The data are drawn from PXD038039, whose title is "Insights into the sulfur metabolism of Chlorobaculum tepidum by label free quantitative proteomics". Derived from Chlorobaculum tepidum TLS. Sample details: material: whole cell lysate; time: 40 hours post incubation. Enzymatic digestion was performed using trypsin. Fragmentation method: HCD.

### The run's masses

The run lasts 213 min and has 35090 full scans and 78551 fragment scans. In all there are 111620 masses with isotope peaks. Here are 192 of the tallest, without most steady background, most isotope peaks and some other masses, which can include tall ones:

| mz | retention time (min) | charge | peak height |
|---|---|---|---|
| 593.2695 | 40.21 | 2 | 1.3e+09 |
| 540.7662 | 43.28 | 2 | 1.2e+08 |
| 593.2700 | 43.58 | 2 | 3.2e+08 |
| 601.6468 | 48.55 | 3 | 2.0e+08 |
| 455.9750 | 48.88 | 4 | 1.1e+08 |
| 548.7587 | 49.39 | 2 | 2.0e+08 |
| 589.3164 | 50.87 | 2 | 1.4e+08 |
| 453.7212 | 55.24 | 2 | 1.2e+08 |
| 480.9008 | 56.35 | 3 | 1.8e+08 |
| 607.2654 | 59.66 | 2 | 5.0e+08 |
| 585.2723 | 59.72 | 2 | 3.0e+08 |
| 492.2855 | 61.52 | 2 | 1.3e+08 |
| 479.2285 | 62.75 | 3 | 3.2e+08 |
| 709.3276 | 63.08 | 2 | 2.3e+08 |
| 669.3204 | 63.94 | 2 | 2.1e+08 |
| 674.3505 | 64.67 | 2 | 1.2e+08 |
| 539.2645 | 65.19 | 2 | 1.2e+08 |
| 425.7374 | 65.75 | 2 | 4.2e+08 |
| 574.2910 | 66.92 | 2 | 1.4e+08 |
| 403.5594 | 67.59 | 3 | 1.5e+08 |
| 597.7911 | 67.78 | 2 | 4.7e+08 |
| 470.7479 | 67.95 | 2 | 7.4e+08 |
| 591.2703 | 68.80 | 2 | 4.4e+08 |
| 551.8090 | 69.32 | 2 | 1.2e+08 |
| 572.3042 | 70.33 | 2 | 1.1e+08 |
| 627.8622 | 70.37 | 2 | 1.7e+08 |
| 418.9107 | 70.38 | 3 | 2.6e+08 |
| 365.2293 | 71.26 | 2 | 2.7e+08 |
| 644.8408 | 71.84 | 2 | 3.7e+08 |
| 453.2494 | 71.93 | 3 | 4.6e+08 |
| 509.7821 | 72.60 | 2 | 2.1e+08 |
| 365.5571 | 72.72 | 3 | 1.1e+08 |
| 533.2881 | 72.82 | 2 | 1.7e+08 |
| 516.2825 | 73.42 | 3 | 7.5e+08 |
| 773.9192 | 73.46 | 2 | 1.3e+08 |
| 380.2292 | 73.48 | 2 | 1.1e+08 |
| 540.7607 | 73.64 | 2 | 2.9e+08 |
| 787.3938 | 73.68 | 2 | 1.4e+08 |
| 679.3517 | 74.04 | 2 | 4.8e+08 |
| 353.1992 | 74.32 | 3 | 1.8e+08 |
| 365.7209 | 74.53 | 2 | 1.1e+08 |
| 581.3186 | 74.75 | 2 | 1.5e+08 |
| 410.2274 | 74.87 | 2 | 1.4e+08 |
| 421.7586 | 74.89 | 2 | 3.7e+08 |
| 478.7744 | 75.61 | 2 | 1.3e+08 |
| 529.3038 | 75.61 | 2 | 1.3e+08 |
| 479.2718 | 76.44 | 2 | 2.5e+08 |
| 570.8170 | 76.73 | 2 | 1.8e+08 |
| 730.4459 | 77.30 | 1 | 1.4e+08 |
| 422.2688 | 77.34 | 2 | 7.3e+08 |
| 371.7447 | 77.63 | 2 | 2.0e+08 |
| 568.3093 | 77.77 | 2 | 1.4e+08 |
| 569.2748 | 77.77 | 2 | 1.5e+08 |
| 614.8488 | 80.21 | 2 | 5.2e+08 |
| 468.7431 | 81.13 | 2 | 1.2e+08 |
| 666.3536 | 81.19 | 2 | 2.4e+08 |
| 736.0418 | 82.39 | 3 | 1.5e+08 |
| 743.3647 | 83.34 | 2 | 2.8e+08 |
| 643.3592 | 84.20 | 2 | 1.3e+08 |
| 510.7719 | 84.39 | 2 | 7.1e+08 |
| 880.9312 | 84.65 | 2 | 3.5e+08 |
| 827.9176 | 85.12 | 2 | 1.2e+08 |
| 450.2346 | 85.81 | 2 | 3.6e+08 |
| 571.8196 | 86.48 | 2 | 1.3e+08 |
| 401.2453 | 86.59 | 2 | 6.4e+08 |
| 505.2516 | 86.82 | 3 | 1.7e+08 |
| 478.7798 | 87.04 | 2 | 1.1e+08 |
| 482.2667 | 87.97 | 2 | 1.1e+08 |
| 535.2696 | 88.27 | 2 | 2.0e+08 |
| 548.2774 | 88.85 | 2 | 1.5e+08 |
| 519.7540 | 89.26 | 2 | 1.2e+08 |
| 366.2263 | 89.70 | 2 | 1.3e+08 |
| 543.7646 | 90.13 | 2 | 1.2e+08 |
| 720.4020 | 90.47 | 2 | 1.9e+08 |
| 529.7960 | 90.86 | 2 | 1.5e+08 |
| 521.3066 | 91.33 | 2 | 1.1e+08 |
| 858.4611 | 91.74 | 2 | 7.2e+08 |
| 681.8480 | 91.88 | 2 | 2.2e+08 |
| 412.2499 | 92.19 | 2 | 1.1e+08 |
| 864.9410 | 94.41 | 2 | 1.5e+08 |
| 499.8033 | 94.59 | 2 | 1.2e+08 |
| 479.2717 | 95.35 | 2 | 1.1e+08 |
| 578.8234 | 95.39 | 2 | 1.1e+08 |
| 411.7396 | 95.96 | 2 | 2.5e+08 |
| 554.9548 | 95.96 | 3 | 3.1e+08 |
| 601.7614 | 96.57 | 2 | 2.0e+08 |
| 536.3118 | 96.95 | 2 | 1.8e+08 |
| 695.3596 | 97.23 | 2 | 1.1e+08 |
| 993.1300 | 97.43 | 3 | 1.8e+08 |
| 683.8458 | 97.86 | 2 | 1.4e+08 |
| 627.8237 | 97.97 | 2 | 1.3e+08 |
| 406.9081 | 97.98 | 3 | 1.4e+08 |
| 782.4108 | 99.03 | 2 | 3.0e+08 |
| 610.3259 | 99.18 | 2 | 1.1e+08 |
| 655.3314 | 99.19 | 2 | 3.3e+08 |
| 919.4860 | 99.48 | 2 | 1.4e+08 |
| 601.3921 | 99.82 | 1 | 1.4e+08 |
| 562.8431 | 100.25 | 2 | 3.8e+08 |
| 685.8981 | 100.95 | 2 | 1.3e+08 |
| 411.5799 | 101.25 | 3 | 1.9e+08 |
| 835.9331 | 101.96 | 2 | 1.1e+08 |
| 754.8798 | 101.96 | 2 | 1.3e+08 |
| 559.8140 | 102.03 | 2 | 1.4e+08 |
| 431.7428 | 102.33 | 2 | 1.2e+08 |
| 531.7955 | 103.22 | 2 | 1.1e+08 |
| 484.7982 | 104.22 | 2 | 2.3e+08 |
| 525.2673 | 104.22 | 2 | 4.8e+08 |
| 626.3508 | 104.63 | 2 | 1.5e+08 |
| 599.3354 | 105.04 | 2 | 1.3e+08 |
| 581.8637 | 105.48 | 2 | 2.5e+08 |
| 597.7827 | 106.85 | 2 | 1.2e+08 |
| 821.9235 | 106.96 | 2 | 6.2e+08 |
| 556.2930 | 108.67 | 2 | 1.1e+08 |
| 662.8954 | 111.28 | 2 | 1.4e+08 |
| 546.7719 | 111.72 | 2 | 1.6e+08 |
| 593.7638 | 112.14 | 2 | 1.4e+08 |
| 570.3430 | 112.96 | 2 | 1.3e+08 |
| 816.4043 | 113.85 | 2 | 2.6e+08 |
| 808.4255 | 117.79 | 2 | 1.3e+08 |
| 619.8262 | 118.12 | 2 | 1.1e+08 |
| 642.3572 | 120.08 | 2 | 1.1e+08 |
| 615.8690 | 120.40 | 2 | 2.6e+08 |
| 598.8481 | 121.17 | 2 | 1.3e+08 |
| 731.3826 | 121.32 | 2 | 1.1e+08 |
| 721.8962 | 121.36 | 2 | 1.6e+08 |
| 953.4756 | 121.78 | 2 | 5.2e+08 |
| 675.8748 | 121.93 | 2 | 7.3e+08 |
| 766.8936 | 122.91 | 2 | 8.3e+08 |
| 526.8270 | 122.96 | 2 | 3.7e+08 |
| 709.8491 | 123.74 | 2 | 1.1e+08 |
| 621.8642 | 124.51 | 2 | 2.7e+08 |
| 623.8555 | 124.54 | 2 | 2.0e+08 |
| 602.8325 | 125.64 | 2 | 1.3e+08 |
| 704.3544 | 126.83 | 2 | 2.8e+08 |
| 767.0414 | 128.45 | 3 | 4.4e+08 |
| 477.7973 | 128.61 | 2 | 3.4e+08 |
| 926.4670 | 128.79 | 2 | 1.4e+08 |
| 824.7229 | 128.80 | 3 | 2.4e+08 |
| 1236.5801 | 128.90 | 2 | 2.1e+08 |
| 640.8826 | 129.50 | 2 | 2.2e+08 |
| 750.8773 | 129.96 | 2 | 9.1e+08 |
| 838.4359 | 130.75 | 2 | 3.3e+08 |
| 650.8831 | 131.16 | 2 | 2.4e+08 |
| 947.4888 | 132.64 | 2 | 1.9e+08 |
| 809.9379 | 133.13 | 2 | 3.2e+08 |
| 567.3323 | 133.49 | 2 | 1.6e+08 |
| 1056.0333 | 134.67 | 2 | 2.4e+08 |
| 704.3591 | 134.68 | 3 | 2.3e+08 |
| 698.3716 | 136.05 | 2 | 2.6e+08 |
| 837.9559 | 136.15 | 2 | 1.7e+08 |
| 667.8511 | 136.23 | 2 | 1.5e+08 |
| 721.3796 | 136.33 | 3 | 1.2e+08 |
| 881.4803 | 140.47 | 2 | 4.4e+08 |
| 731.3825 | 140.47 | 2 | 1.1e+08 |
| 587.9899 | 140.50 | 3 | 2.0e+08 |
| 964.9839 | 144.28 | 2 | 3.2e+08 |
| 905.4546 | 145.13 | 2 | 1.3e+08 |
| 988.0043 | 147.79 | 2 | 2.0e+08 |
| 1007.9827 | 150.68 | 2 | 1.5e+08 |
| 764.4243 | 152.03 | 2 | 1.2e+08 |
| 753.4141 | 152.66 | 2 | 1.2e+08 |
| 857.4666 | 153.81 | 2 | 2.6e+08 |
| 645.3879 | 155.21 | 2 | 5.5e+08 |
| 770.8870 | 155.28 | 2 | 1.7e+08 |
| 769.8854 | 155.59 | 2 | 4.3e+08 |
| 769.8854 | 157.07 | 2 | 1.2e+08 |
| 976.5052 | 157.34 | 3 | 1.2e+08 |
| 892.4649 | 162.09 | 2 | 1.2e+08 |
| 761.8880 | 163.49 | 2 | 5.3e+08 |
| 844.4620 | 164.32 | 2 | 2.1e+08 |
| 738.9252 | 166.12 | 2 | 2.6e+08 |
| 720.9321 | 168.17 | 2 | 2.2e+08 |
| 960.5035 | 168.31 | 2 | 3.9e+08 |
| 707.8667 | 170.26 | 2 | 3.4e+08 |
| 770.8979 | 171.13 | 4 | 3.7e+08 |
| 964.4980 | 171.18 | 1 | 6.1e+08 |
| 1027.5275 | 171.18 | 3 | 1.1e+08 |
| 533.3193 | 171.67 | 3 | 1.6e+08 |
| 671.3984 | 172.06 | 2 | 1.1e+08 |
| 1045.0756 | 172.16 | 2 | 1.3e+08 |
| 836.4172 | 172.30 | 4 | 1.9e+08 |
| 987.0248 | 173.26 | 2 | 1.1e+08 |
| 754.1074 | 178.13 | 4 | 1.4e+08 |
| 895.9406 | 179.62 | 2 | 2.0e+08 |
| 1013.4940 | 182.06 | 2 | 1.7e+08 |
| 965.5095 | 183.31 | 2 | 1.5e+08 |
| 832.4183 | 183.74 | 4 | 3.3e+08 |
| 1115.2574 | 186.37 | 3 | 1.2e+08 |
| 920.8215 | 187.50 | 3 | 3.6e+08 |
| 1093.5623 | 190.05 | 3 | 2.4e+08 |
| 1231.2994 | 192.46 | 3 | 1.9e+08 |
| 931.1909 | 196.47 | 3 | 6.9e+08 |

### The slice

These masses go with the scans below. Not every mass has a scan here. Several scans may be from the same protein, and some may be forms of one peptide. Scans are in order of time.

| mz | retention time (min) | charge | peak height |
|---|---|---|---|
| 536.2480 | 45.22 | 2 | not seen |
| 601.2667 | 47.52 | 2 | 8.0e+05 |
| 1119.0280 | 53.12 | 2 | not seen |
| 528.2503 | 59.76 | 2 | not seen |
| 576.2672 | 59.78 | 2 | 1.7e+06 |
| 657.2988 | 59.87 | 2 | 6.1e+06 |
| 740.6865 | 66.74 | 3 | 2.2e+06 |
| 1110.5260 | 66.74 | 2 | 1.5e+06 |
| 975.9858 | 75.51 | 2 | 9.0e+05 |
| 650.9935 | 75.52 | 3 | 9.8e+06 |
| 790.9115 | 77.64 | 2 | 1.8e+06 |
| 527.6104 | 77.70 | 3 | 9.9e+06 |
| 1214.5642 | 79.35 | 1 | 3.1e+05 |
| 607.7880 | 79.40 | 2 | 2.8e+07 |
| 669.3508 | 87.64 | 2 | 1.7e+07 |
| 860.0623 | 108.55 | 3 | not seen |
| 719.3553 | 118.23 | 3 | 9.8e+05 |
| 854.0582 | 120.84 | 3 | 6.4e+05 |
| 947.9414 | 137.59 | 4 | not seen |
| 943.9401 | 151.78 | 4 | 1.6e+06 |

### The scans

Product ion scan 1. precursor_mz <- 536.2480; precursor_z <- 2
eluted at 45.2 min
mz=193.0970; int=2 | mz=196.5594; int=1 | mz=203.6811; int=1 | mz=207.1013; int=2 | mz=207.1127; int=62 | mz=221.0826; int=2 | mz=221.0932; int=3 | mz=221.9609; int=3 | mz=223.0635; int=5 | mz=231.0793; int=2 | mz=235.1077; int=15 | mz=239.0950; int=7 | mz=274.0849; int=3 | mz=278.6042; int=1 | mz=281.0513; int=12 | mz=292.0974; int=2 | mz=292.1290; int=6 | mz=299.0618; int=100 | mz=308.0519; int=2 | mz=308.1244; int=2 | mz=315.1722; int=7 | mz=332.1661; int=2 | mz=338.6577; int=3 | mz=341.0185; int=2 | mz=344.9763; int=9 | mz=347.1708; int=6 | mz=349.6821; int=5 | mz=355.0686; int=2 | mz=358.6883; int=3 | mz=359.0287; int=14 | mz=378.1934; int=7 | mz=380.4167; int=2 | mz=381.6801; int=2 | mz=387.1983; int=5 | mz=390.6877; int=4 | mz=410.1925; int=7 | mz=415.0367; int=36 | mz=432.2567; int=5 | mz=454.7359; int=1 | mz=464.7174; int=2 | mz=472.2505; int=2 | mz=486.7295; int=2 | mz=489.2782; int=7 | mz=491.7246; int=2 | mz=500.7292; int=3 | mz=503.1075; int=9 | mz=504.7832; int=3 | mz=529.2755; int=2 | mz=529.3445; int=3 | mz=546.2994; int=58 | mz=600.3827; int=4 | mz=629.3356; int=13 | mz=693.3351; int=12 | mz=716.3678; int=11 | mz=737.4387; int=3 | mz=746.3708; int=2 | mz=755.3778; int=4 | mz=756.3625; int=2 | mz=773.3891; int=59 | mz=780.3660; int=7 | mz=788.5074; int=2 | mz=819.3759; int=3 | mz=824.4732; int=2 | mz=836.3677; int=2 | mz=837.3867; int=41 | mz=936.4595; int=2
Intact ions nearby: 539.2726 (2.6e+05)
Best hit: AYGSM[+15.9949]GGGSLR
Confidence in the match: firm, 99%
Source protein: Bacteriochlorophyll c-binding protein (csmA, P0A314)
Assignments:
y(4)	432.2567
y(5)	489.2782
y(6)	546.2994
y(7)	693.3351
y(7)^2	347.1708
y(8)	780.3660
y(8)^2	390.6877
y(9)	837.3867
y(10)^2	500.7292
b(2)	235.1077
b(3)	292.1290
y(5)-NH3	472.2505
y(6)-NH3	529.2755
y(7)-CH4SO	629.3356
y(7)-CH4SO^2	315.1722
y(7)-NH3^2	338.6577
y(8)-CH4SO	716.3678
y(8)-CH4SO^2	358.6883
y(8)-H2O^2	381.6801
y(9)-CH4SO	773.3891
y(9)-H2O	819.3759
y(9)-H2O^2	410.1925
y(10)-CH4SO	936.4595
y(10)-H2O^2	491.7246
a(2)	207.1127
int YG-CO	193.0970
int YG	221.0932
int GSM[+15.9949]-H2O	274.0849
int GSM[+15.9949]	292.0974
int YGS	308.1244

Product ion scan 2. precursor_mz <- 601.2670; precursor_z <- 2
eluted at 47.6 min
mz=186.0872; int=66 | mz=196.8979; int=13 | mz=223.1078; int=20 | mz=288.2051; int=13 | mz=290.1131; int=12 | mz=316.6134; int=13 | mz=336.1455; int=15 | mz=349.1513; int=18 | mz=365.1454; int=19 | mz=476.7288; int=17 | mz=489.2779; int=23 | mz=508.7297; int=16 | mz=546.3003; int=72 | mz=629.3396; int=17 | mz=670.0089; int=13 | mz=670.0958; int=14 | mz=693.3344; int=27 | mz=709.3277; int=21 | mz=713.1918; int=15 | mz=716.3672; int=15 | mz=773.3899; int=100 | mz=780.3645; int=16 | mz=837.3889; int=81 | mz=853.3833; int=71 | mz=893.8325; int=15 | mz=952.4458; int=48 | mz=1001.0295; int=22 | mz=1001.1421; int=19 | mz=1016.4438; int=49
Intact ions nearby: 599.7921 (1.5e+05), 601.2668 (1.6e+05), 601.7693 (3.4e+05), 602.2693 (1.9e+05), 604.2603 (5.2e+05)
Best hit: NAYGSM[+31.9898]GGGSLR
Confidence in the match: good, 90%
Source protein: Bacteriochlorophyll c-binding protein (csmA, P0A314)
Assignments:
y(2)	288.2051
y(5)	489.2779
y(6)	546.3003
y(7)	709.3277
y(9)	853.3833
y(10)	1016.4438
y(10)^2	508.7297
b(2)	186.0872
b(3)	349.1513

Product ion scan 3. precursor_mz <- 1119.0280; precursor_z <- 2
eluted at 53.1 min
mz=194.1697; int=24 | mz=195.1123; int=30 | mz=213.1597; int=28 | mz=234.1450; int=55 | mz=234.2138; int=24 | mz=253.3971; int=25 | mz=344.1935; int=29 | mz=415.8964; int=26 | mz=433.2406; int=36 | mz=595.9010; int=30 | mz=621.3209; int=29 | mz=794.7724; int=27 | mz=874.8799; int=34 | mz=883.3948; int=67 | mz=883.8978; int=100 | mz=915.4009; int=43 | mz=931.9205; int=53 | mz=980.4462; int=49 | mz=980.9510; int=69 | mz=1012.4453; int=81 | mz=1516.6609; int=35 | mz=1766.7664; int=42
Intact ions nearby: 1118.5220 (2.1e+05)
Best hit: VLPPPPSSSM[+15.9949]SSNSSGSTSAQSK selected as M+1
Confidence in the match: tentative, 60%
Also possible: something else - tentative, 40%
Source protein: Outer membrane lipoprotein BamD-like domain-containing protein (CT0640, Q8KEP6), if the peptide is right
Assignments:
y(2)	234.1450
y(4)	433.2406
y(6)	621.3209
y(19)^2	915.4009
y(21)^2	1012.4453
b(2)	213.1597
y(3)-H2O	344.1935
y(19)-CH4SO^2	883.3948
y(21)-CH4SO^2	980.4462
y(19)-CH4SO^2 13C	883.8978
y(21)-CH4SO^2 13C	980.9510

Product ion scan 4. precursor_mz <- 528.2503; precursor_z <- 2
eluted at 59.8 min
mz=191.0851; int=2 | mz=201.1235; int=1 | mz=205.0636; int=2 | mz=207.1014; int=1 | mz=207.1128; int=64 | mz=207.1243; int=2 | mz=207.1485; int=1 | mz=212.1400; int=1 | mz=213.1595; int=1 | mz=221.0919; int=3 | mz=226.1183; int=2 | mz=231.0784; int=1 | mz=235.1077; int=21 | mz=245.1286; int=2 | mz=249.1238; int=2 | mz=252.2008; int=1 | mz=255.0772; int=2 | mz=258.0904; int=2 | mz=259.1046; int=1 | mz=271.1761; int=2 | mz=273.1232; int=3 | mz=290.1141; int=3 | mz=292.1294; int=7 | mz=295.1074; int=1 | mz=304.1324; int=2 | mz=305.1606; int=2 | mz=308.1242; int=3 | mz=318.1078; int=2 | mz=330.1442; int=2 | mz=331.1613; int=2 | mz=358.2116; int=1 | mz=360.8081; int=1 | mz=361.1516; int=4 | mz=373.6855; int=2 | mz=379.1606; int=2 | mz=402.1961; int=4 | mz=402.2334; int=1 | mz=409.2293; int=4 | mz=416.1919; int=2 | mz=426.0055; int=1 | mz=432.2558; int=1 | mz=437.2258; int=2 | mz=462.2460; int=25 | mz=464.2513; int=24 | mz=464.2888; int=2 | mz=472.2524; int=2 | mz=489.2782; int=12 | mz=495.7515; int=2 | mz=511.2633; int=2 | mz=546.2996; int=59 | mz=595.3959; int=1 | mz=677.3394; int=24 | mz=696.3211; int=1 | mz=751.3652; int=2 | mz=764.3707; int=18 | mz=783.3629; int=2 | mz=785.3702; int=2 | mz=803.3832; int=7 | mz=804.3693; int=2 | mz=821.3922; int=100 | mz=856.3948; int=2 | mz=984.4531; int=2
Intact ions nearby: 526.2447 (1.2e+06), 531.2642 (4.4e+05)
Compared with scan 1, the neutral mass is about 16.00 Da lighter. The peaks in common include scan 1's b(2), b(3), y(4), y(5) and y(6). Shifted by that mass: scan 1's y(7) to 677.3394, y(8) to 764.3707, y(9) to 821.3922.
Best hit: AYGSMGGGSLR
Confidence in the match: firm, 99%
Source protein: Bacteriochlorophyll c-binding protein (csmA, P0A314)
Assignments:
y(4)	432.2558
y(5)	489.2782
y(6)	546.2996
y(7)	677.3394
y(8)	764.3707
y(9)	821.3922
y(10)	984.4531
b(2)	235.1077
b(3)	292.1294
b(4)	379.1606
y(2)-NH3	271.1761
y(3)-NH3	358.2116
y(5)-NH3	472.2524
y(8)-H2O^2	373.6855
y(9)-H2O	803.3832
y(9)-NH3	804.3693
y(9)-H2O^2	402.1961
b(4)-H2O	361.1516
a(2)	207.1128
int SL	201.1235
int YG	221.0919
int GGGS	259.1046
int YGS-H2O	290.1141
int YGS	308.1242

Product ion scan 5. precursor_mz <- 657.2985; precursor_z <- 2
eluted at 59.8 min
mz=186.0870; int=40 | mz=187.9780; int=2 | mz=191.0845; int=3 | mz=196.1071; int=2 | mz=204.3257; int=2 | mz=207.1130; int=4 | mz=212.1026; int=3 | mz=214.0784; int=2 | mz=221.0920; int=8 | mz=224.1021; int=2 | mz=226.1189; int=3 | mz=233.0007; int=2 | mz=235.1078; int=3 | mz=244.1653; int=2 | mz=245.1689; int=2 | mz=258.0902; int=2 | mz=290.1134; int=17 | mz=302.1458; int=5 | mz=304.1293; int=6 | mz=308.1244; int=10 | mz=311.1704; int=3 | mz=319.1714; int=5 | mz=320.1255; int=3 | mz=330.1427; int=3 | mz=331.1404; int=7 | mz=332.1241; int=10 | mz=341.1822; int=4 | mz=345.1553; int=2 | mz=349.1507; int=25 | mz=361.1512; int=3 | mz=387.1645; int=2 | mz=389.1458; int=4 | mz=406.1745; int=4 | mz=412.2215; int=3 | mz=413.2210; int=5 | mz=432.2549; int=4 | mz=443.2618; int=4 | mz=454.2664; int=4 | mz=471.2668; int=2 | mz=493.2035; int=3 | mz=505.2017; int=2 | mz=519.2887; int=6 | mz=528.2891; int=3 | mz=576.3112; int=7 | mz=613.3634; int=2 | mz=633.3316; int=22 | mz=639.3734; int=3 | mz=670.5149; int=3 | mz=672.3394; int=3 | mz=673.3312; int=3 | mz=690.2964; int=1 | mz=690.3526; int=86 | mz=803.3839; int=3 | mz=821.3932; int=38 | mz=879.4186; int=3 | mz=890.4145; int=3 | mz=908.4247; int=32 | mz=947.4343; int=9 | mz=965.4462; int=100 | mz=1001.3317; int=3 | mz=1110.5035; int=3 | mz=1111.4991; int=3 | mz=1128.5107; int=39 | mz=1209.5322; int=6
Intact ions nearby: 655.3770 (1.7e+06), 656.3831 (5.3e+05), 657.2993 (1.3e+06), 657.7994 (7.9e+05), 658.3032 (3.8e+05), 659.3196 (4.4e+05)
Compared with scan 2, the neutral mass is about 112.06 Da heavier. Recurring here: that scan's b(2) and b(3). Shifted by that mass: that scan's y(7) to 821.3932 (y(9) here), y(9) to 965.4462 (y(11) here), y(10) to 1128.5107 (y(12) here).
Best hit: NAYGSMGGGSLRGS
Confidence in the match: firm, 99%
Source protein: Bacteriochlorophyll c-binding protein (csmA, P0A314)
Assignments:
y(3)	319.1714
y(4)	432.2549
y(5)	519.2887
y(6)	576.3112
y(7)	633.3316
y(8)	690.3526
y(9)	821.3932
y(10)	908.4247
y(11)	965.4462
y(12)	1128.5107
b(2)	186.0870
b(3)	349.1507
b(4)	406.1745
b(5)	493.2035
y(3)-NH3	302.1458
y(8)-H2O	672.3394
y(8)-NH3	673.3312
y(9)-H2O	803.3839
y(10)-H2O	890.4145
y(11)-H2O	947.4343
y(12)-H2O	1110.5035
b(3)-H2O	331.1404
b(3)-NH3	332.1241
b(4)-NH3	389.1458
int AY-CO	207.1130
int YG	221.0920
int AY	235.1078
int YGS-H2O	290.1134
int YGS	308.1244
y(12)-H2O 13C	1111.4991

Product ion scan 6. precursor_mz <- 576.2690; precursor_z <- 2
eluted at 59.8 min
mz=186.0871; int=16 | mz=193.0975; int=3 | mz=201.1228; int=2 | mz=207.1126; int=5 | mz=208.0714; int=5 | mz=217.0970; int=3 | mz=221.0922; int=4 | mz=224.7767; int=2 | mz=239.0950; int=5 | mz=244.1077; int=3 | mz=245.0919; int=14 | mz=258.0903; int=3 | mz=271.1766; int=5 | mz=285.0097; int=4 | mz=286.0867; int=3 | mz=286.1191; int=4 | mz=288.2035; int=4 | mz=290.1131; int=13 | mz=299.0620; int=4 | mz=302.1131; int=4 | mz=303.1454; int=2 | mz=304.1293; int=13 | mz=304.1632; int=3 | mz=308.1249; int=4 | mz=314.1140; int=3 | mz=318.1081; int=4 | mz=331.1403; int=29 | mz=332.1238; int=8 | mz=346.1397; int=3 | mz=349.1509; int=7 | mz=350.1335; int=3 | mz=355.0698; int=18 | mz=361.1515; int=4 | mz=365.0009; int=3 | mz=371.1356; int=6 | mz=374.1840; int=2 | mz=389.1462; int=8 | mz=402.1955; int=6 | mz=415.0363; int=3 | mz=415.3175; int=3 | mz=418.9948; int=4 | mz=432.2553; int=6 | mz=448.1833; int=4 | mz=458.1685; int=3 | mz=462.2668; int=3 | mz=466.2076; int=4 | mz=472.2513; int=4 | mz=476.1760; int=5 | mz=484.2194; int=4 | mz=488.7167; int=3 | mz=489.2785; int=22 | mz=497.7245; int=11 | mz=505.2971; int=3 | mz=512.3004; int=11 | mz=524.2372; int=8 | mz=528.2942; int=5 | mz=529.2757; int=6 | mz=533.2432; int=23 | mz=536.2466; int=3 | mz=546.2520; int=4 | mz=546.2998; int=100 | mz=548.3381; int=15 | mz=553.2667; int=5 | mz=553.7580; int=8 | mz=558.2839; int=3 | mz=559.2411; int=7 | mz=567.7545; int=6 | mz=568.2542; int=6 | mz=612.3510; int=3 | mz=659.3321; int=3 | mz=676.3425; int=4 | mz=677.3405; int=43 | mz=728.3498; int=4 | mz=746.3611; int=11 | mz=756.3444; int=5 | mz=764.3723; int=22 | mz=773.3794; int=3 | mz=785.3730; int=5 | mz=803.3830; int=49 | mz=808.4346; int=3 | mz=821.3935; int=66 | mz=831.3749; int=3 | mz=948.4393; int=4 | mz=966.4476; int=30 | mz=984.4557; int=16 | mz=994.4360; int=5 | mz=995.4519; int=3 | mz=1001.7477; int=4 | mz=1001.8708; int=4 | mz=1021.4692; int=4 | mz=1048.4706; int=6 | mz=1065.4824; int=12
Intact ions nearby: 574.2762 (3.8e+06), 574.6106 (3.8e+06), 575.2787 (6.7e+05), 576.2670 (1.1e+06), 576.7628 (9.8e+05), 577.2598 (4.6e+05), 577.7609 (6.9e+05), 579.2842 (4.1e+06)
Relative to scan 2, the neutral mass is about 50.00 Da lighter. Shared peaks include that scan's b(2), b(3), y(2), y(5) and y(6). Moved by the same mass: that scan's y(9) to 803.3830, y(10) to 966.4476.
Best hit: NAYGS[-18.0106]MGGGSLR
Confidence in the match: fair, 65%
Also possible: something else - speculative, 35%
Source protein: Bacteriochlorophyll c-binding protein (csmA, P0A314), if the peptide is right
Assignments:
y(2)	288.2035
y(4)	432.2553
y(5)	489.2785
y(6)	546.2998
y(7)	677.3405
y(8)	746.3611
y(9)	803.3830
y(9)^2	402.1955
y(10)	966.4476
b(2)	186.0871
b(3)	349.1509
y(2)-NH3	271.1766
y(5)-NH3	472.2513
y(6)-H2O	528.2942
y(6)-NH3	529.2757
y(7)-H2O	659.3321
y(8)-H2O	728.3498
y(9)-H2O	785.3730
y(10)-H2O	948.4393
b(3)-H2O	331.1403
b(3)-NH3	332.1238
b(4)-NH3	389.1462
b(5)-NH3	458.1685
prec-NH3^2	567.7545
int YG-CO	193.0975
int SL	201.1228
int YG	221.0922
int GS[-18.0106]M	258.0903
int YGS[-18.0106]	290.1131
int AYGS[-18.0106]	361.1515
prec-NH3^2 13C	568.2542

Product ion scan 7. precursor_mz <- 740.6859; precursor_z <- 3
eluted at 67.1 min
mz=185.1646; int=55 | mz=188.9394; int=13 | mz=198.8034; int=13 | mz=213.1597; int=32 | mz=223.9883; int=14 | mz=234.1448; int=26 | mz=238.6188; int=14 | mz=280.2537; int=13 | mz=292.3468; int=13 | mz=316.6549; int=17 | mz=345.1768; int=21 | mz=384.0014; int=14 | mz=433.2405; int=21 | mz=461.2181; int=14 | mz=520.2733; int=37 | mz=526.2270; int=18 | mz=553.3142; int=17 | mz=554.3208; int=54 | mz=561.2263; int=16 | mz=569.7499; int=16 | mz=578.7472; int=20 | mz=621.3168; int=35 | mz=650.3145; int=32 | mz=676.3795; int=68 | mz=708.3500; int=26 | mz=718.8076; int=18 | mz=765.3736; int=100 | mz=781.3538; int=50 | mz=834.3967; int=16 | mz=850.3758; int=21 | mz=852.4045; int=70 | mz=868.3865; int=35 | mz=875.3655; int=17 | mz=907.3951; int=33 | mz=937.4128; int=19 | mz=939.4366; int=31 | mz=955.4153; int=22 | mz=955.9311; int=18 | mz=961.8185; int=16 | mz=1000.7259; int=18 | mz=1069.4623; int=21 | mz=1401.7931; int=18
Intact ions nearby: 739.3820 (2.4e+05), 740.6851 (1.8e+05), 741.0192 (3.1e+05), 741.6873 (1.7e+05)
Best hit: VLPPPPSSSMSSNSSGSTSAQSK
Confidence in the match: firm, 99%
Source protein: Outer membrane lipoprotein BamD-like domain-containing protein (CT0640, Q8KEP6)
Assignments:
y(2)	234.1448
y(4)	433.2405
y(5)	520.2733
y(6)	621.3168
y(7)	708.3500
y(8)	765.3736
y(9)	852.4045
y(10)	939.4366
y(19)^2	907.3951
y(20)^2	955.9311
b(2)	213.1597
y(3)-NH3	345.1768
y(9)-H2O	834.3967
y(10)-H2O^2	461.2181
a(2)	185.1646

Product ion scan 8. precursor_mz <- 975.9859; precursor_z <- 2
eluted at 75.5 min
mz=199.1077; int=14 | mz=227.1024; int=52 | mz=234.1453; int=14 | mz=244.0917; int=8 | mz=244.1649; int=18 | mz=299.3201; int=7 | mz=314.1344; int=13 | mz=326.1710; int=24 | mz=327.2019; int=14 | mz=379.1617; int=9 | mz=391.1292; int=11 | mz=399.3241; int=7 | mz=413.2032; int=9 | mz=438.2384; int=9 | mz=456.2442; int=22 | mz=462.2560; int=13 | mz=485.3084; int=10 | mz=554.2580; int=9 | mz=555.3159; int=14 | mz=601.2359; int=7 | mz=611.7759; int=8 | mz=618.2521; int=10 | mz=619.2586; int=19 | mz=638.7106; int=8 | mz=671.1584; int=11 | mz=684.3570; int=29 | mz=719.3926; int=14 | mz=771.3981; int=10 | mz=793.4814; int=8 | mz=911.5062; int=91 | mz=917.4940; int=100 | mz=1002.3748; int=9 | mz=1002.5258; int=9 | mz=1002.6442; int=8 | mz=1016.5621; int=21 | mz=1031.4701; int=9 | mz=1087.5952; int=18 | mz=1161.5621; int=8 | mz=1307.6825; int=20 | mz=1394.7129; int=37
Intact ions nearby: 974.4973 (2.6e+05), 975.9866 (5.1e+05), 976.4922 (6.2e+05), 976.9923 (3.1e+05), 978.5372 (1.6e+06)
Best hit: GSSPEVSGYAVPTKEVESK
Confidence in the match: good, 90%
Source protein: Bacteriochlorophyll c-binding protein (csmA, P0A314)
Assignments:
y(2)	234.1453
y(4)	462.2560
y(6)	719.3926
y(8)	917.4940
y(9)	1016.5621
y(10)	1087.5952
y(12)	1307.6825
y(13)	1394.7129
int SPE	314.1344
int PEV	326.1710
int PTK	327.2019
int SGYA	379.1617
int SPEV	413.2032
int PTKE	456.2442
int PTKEV	555.3159
int PTKEVE	684.3570

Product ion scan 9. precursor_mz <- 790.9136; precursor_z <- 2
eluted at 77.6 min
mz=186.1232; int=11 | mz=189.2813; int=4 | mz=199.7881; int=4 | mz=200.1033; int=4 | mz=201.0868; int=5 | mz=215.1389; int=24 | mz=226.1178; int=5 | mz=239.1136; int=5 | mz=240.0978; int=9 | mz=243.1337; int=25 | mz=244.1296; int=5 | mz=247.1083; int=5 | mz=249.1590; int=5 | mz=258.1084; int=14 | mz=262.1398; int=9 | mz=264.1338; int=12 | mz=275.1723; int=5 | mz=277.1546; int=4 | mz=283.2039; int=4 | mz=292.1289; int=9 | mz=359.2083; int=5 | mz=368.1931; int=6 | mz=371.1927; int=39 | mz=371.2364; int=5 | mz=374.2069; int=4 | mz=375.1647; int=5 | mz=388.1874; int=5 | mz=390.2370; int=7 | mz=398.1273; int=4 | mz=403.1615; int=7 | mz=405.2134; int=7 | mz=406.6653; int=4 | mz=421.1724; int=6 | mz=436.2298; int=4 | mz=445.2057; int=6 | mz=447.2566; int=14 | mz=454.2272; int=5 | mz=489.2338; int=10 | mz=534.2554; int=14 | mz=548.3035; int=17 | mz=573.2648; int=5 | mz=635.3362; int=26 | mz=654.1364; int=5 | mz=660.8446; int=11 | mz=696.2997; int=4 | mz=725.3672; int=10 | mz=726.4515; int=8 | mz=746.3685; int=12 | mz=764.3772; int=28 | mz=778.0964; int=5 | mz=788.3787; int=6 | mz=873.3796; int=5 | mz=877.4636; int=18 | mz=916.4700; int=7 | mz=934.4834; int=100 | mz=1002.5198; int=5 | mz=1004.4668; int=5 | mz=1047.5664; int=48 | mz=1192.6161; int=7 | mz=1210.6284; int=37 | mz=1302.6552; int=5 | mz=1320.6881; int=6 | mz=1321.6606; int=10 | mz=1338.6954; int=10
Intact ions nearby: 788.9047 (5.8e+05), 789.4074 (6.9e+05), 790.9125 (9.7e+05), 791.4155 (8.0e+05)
Best hit: IEQYLGIESTGKDK
Confidence in the match: firm, 99%
Source protein: Outer membrane lipoprotein BamD-like domain-containing protein (CT0640, Q8KEP6)
Assignments:
y(2)	262.1398
y(3)	390.2370
y(4)	447.2566
y(5)	548.3035
y(6)	635.3362
y(7)	764.3772
y(8)	877.4636
y(9)	934.4834
y(10)	1047.5664
y(11)	1210.6284
y(12)	1338.6954
b(2)	243.1337
b(3)	371.1927
b(4)	534.2554
y(2)-H2O	244.1296
y(7)-H2O	746.3685
y(9)-H2O	916.4700
y(11)-H2O	1192.6161
y(12)-H2O	1320.6881
y(12)-NH3	1321.6606
y(12)-H2O^2	660.8446
y(13)-H2O^2	725.3672
b(12)-NH3	1302.6552
a(2)	215.1389
int GK	186.1232
int EQ-H2O	240.0978
int YL-CO	249.1590
int EQ	258.1084
int QY-CO	264.1338
int YL	277.1546
int QY	292.1289
int EQY-H2O	403.1615
int QYL	405.2134
int EQY	421.1724

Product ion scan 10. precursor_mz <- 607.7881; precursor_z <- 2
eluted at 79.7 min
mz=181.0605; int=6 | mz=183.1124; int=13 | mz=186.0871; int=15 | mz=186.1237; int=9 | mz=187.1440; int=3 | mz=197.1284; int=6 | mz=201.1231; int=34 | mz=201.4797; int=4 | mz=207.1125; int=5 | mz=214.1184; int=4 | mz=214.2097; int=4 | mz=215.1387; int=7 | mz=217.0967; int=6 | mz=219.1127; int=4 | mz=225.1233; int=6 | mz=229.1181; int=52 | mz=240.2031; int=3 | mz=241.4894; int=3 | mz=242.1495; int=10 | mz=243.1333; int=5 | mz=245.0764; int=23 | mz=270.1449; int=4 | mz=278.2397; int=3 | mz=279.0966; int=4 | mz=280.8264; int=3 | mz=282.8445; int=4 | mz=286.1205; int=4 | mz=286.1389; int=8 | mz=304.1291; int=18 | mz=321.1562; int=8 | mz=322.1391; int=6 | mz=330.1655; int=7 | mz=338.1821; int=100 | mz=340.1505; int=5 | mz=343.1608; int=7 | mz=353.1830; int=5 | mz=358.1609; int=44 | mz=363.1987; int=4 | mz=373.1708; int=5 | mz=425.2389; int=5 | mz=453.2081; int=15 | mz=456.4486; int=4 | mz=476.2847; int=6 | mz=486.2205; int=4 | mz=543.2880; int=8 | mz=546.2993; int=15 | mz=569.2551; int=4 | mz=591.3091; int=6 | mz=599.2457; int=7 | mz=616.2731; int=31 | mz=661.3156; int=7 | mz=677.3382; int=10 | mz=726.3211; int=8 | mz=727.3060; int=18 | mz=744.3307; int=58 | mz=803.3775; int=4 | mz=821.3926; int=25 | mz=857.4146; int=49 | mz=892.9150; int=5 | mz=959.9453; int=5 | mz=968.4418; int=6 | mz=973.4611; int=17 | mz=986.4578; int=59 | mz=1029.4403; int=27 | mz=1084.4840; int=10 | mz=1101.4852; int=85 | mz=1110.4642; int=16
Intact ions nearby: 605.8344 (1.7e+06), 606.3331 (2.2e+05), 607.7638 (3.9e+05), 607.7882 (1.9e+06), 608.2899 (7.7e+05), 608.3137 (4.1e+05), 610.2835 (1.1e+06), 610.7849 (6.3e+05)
Best hit: IDELQYDYR
Confidence in the match: firm, 99%
Source protein: Outer membrane lipoprotein BamD-like domain-containing protein (CT0640, Q8KEP6)
Assignments:
y(2)	338.1821
y(3)	453.2081
y(4)	616.2731
y(5)	744.3307
y(6)	857.4146
y(7)	986.4578
y(8)	1101.4852
b(2)	229.1181
b(3)	358.1609
y(2)-NH3	321.1562
y(4)-NH3	599.2457
y(5)-H2O	726.3211
y(5)-NH3	727.3060
y(7)-H2O	968.4418
b(3)-H2O	340.1505
a(2)	201.1231
a(3)	330.1655
int EL-CO	215.1387
int EL-H2O	225.1233
int LQ	242.1495
int EL	243.1333
int DE	245.0764
int YD	279.0966
int DELQ	486.2205

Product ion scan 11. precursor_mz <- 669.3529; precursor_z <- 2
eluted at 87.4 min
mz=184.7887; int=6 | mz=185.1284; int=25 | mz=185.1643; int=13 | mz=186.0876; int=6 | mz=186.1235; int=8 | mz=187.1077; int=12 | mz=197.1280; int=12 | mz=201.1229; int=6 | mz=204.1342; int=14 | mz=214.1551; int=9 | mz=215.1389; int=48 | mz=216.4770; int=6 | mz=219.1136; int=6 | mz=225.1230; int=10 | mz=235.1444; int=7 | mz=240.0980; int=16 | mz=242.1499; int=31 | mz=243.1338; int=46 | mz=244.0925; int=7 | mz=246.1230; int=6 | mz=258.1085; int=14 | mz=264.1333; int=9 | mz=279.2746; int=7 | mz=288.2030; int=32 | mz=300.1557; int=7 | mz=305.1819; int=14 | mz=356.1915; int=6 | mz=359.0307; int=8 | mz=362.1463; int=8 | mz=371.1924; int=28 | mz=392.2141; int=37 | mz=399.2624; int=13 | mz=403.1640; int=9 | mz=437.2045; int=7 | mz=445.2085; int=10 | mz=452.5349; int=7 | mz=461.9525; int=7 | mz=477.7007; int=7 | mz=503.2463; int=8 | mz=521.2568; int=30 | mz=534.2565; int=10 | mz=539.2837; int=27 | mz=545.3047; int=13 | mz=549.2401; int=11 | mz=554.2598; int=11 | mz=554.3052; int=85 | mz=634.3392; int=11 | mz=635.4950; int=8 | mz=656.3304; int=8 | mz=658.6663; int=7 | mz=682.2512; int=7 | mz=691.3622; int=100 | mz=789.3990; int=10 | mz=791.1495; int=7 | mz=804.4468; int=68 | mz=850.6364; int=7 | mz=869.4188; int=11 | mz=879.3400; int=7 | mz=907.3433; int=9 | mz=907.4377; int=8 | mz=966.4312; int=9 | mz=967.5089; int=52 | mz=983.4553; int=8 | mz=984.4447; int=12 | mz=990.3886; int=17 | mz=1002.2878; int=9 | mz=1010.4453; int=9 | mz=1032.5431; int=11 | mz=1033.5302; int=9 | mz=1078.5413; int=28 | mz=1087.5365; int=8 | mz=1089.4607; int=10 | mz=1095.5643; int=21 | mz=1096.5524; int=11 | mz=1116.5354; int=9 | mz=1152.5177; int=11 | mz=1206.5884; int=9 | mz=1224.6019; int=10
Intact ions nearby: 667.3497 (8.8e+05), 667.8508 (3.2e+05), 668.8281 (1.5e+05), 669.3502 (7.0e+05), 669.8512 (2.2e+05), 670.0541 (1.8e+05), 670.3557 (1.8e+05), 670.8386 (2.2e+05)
Relative to scan 9, this peptide measures about 243.12 Da lighter. Recurring here: scan 9's b(2), b(3) and b(4). Moved by the same mass: that scan's y(4) to 204.1342 (y(2) here), y(5) to 305.1819 (y(3) here), y(6) to 392.2141 (y(4) here), y(7) to 521.2568 (y(5) here), y(8) to 634.3392 (y(6) here).
Best hit: IEQYLGIESTGK
Confidence in the match: firm, 99%
Source protein: Outer membrane lipoprotein BamD-like domain-containing protein (CT0640, Q8KEP6)
Assignments:
y(2)	204.1342
y(3)	305.1819
y(4)	392.2141
y(5)	521.2568
y(6)	634.3392
y(7)	691.3622
y(8)	804.4468
y(9)	967.5089
y(10)	1095.5643
y(11)	1224.6019
b(2)	243.1338
b(3)	371.1924
b(4)	534.2565
y(2)-H2O	186.1235
y(2)-NH3	187.1077
y(5)-H2O	503.2463
y(10)-NH3	1078.5413
y(10)-H2O^2	539.2837
b(2)-H2O	225.1230
a(2)	215.1389
int EQ-H2O	240.0980
int EQ	258.1085
int GIE	300.1557

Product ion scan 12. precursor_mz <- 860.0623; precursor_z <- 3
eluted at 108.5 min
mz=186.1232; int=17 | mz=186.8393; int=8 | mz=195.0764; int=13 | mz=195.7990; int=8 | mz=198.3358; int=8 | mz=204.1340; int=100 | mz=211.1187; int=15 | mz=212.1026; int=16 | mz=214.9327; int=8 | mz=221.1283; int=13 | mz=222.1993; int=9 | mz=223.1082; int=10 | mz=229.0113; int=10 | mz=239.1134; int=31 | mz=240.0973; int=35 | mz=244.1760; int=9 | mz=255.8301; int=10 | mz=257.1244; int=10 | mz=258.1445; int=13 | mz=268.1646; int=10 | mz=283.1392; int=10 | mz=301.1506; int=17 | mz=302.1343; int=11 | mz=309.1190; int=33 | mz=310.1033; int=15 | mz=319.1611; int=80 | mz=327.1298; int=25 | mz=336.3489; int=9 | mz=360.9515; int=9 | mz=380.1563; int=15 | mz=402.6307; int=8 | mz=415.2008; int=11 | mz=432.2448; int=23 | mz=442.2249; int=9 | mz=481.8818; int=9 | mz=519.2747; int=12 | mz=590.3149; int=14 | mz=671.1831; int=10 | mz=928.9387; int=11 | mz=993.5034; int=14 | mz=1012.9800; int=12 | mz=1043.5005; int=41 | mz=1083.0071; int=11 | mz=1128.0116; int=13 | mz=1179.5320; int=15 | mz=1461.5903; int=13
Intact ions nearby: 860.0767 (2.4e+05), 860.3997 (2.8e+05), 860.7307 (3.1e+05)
Best hit: QQSAGSYSEMTQYREEIASLN[+0.9840]GK
Confidence in the match: good, 90%
Source protein: Outer membrane lipoprotein BamD-like domain-containing protein (CT0640, Q8KEP6)
Assignments:
y(2)	204.1340
y(3)	319.1611
y(4)	432.2448
y(5)	519.2747
y(6)	590.3149
y(16)^2	928.9387
b(2)	257.1244
b(13)	1461.5903
y(2)-H2O	186.1232
y(3)-H2O	301.1506
y(3)-NH3	302.1343
b(2)-H2O	239.1134
b(2)-NH3	240.0973
b(3)-NH3	327.1298

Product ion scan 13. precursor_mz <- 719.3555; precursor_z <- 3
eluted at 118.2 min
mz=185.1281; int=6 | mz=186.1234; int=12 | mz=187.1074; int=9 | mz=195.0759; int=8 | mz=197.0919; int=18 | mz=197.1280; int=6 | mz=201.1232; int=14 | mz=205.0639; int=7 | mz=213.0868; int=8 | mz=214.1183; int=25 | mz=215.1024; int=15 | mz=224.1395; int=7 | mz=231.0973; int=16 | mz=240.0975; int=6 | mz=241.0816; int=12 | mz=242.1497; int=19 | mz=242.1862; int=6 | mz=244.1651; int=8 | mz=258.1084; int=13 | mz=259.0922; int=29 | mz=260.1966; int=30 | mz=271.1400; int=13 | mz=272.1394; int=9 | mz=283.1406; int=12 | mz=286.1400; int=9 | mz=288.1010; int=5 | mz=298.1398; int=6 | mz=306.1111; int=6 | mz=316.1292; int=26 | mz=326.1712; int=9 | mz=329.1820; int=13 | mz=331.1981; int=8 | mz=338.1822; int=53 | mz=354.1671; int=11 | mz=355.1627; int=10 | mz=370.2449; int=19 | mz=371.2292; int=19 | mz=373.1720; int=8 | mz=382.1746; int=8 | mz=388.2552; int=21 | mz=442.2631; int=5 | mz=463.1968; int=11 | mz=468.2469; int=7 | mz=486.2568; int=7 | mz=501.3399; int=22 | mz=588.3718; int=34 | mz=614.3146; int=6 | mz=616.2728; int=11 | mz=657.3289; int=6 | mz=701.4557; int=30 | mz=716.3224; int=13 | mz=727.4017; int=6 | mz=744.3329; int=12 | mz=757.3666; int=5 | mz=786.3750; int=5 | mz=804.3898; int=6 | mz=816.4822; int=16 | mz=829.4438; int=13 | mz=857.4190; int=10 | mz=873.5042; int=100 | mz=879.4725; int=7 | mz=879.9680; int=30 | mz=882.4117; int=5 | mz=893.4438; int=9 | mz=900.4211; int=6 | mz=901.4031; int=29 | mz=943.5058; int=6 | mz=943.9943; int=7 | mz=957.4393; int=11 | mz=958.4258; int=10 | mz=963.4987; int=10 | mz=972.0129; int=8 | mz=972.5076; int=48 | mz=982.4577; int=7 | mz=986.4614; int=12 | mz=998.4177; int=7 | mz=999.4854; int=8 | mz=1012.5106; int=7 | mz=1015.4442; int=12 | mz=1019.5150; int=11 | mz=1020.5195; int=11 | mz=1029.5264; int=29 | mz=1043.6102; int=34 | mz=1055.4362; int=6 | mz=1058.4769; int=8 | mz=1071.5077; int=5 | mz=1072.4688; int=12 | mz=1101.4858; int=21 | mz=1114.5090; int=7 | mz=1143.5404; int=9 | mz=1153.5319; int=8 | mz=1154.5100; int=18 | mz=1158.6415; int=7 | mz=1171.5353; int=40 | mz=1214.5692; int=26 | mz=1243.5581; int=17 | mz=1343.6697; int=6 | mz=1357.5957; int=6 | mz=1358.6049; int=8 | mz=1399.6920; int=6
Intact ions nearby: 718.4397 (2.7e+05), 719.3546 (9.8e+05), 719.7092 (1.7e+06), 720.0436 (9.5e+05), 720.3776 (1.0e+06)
Relative to scan 10, this peptide measures about 941.48 Da heavier. Shared peaks include that scan's y(2), y(4), y(5), y(6), y(7) and y(8).
Best hit: EEIASLNGKIDELQYDYR
Confidence in the match: firm, 99%
Source protein: Outer membrane lipoprotein BamD-like domain-containing protein (CT0640, Q8KEP6)
Assignments:
y(2)	338.1822
y(4)	616.2728
y(5)	744.3329
y(6)	857.4190
y(7)	986.4614
y(8)	1101.4858
y(9)	1214.5692
y(11)	1399.6920
b(2)	259.0922
b(7)	757.3666
b(2)-H2O	241.0816
b(3)-H2O	354.1671
b(17)-H2O^2	982.4577
a(2)	231.0973

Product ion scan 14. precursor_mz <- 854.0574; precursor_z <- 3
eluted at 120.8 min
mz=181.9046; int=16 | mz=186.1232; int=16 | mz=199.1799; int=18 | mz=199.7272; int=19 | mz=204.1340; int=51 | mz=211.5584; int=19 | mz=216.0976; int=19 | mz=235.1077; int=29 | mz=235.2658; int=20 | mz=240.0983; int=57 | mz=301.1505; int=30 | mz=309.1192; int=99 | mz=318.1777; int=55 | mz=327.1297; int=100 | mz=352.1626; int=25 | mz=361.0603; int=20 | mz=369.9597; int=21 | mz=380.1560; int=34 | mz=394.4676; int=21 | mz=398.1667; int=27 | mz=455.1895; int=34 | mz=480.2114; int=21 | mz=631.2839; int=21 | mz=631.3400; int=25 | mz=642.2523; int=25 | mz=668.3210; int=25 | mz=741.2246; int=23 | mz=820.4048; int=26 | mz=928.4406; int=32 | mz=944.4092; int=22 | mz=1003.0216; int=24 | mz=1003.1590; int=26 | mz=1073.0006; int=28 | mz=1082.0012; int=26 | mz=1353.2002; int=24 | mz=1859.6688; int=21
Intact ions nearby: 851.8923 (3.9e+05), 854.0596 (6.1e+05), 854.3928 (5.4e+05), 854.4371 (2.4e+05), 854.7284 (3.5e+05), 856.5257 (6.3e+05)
Best hit: [-17.0265]-QQSAGSYSEMTQYREEIASLNGK
Confidence in the match: good, 90%
Source protein: Outer membrane lipoprotein BamD-like domain-containing protein (CT0640, Q8KEP6)
Assignments:
y(2)	204.1340
y(3)	318.1777
y(14)^2	820.4048
y(16)^2	928.4406
y(19)^2	1082.0012
b(2)	240.0983
b(3)	327.1297
b(4)	398.1667
b(5)	455.1895
y(2)-H2O	186.1232
y(3)-NH3	301.1505
y(11)-H2O^2	631.3400
y(19)-H2O^2	1073.0006
b(3)-H2O	309.1192
b(4)-H2O	380.1560
int QS	216.0976

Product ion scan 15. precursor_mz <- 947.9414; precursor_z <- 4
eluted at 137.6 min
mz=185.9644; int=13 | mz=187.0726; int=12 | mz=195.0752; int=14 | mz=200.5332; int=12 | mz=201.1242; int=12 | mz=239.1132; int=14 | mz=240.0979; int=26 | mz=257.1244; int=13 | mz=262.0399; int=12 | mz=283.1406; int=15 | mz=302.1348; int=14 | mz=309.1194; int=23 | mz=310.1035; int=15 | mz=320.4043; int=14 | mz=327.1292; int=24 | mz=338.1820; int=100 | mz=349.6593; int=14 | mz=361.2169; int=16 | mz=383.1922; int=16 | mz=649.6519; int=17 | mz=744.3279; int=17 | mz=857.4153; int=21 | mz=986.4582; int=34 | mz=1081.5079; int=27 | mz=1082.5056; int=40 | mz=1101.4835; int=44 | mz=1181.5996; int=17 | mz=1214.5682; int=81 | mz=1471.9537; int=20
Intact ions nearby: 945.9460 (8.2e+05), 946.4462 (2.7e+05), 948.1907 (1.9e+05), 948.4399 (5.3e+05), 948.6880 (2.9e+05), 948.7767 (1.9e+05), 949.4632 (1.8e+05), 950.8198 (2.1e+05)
Against scan 13, this peptide measures about 1632.69 Da heavier. Shared peaks include scan 13's y(2), y(5), y(6), y(7), y(8) and y(9).
Best hit: QQSAGSYSEM[+15.9949]TQYREEIASLNGKIDELQYDYR
Confidence in the match: tentative, 60%
Also possible: something else - tentative, 40%
Source protein: Outer membrane lipoprotein BamD-like domain-containing protein (CT0640, Q8KEP6), if the peptide is right
Assignments:
y(2)	338.1820
y(5)	744.3279
y(6)	857.4153
y(7)	986.4582
y(8)	1101.4835
y(9)	1214.5682
b(2)	257.1244
b(2)-H2O	239.1132
b(2)-NH3	240.0979
b(3)-NH3	327.1292
int SL	201.1242

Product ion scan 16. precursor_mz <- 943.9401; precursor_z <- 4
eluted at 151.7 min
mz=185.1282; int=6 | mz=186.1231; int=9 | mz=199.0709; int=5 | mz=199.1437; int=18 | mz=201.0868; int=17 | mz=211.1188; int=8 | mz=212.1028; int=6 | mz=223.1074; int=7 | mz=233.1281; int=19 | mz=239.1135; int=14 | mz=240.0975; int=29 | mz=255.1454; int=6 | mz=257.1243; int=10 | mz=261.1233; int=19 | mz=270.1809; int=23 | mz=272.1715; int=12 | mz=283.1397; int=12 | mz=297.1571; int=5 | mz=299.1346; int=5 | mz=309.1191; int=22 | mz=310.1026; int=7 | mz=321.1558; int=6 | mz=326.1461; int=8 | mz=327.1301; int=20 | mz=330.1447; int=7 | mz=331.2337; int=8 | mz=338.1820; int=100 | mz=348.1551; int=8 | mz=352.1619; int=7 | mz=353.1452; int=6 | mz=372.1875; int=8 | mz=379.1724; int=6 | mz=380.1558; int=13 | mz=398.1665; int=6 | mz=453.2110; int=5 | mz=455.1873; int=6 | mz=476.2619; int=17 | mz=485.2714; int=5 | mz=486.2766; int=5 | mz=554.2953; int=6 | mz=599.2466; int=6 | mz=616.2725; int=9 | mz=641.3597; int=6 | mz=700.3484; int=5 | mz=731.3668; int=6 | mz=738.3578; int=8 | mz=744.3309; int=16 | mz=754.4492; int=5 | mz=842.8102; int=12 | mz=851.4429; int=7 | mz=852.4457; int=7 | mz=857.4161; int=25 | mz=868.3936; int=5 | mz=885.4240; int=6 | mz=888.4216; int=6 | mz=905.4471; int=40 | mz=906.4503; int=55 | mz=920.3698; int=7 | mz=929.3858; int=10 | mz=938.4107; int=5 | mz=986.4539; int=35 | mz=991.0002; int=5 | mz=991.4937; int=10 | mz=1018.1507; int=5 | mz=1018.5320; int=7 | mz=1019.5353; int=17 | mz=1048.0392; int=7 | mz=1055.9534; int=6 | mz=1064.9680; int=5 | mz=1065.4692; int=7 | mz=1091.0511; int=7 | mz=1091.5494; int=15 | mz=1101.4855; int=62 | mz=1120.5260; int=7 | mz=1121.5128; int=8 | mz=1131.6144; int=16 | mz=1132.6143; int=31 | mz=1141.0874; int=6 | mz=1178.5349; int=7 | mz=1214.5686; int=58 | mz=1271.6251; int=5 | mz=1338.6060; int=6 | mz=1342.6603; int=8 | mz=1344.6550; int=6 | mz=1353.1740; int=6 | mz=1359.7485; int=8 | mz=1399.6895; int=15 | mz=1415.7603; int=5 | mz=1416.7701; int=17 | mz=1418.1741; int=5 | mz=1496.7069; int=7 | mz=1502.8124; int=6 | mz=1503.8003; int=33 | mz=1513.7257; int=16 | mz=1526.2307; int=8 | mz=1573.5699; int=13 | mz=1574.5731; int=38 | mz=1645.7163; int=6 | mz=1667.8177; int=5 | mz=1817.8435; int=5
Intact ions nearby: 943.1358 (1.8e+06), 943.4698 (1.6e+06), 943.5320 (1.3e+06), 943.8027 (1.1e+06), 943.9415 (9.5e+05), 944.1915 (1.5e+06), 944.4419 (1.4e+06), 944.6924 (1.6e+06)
Against scan 13, this peptide measures about 1616.69 Da heavier. The peaks in common include that scan's y(2), y(4), y(5), y(6), y(7), y(8), y(9) and y(11).
Best hit: QQSAGSYSEMTQYREEIASLNGKIDELQYDYR
Confidence in the match: good, 90%
Source protein: Outer membrane lipoprotein BamD-like domain-containing protein (CT0640, Q8KEP6)
Assignments:
y(2)	338.1820
y(3)	453.2110
y(4)	616.2725
y(5)	744.3309
y(6)	857.4161
y(7)	986.4539
y(8)	1101.4855
y(9)	1214.5686
y(10)	1342.6603
y(11)	1399.6895
y(11)^2	700.3484
y(12)	1513.7257
y(23)^2	1418.1741
y(25)^2	1526.2307
b(2)	257.1243
y(2)-NH3	321.1558
y(4)-NH3	599.2466
y(12)-NH3	1496.7069
b(2)-H2O	239.1135
b(2)-NH3	240.0975
b(3)-H2O	326.1461
b(3)-NH3	327.1301
b(4)-NH3	398.1665
b(5)-NH3	455.1873
b(9)-H2O	920.3698
b(16)-H2O^2	929.3858
b(19)-H2O^2	1064.9680
b(19)-NH3^2	1065.4692
b(20)-H2O^2	1121.5128
b(21)-H2O^2	1178.5349
int IA	185.1282
int GK	186.1231
int SLNG	372.1875

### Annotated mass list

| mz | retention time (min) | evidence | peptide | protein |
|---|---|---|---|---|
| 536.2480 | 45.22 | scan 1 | AYGSM[+15.9949]GGGSLR | csmA |
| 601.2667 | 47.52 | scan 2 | NAYGSM[+31.9898]GGGSLR | csmA |
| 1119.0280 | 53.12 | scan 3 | VLPPPPSSSM[+15.9949]SSNSSGSTSAQSK selected as M+1 (uncertain) | Outer membrane lipoprotein BamD-like domain-containing protein (Q8KEP6), if the peptide is right |
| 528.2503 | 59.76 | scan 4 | AYGSMGGGSLR | csmA |
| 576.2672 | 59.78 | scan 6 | NAYGS[-18.0106]MGGGSLR (uncertain) | csmA, if the peptide is right |
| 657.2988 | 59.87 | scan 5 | NAYGSMGGGSLRGS | csmA |
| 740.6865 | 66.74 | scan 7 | VLPPPPSSSMSSNSSGSTSAQSK | Outer membrane lipoprotein BamD-like domain-containing protein (Q8KEP6) |
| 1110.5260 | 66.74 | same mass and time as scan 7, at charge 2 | VLPPPPSSSMSSNSSGSTSAQSK | Outer membrane lipoprotein BamD-like domain-containing protein (Q8KEP6) |
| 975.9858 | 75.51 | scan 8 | GSSPEVSGYAVPTKEVESK | csmA |
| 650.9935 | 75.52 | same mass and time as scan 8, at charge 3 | GSSPEVSGYAVPTKEVESK | csmA |
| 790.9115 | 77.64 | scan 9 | IEQYLGIESTGKDK | Outer membrane lipoprotein BamD-like domain-containing protein (Q8KEP6) |
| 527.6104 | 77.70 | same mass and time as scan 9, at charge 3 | IEQYLGIESTGKDK | Outer membrane lipoprotein BamD-like domain-containing protein (Q8KEP6) |
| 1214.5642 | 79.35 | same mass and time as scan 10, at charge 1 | IDELQYDYR | Outer membrane lipoprotein BamD-like domain-containing protein (Q8KEP6) |
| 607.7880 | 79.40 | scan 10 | IDELQYDYR | Outer membrane lipoprotein BamD-like domain-containing protein (Q8KEP6) |
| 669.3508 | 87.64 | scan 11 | IEQYLGIESTGK | Outer membrane lipoprotein BamD-like domain-containing protein (Q8KEP6) |
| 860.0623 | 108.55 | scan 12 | QQSAGSYSEMTQYREEIASLN[+0.9840]GK | Outer membrane lipoprotein BamD-like domain-containing protein (Q8KEP6) |
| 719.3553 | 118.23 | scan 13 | EEIASLNGKIDELQYDYR | Outer membrane lipoprotein BamD-like domain-containing protein (Q8KEP6) |
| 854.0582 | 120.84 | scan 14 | [-17.0265]-QQSAGSYSEMTQYREEIASLNGK | Outer membrane lipoprotein BamD-like domain-containing protein (Q8KEP6) |
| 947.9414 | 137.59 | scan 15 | QQSAGSYSEM[+15.9949]TQYREEIASLNGKIDELQYDYR (uncertain) | Outer membrane lipoprotein BamD-like domain-containing protein (Q8KEP6), if the peptide is right |
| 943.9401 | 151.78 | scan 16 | QQSAGSYSEMTQYREEIASLNGKIDELQYDYR | Outer membrane lipoprotein BamD-like domain-containing protein (Q8KEP6) |

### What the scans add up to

- Scans 1, 2, 4, 5 and 8: 4 peptides of Bacteriochlorophyll c-binding protein (csmA, P0A314). These scans cover residues 46-76 of its 79 residues. Scan 6 may belong here too.
- Scans 7, 9, 10, 11, 12, 13, 14 and 16: 7 peptides of Outer membrane lipoprotein BamD-like domain-containing protein (CT0640, Q8KEP6). These scans cover residues 35-66, 93-106 and 112-134 of its 262 residues. Scans 3 and 15 may belong here too.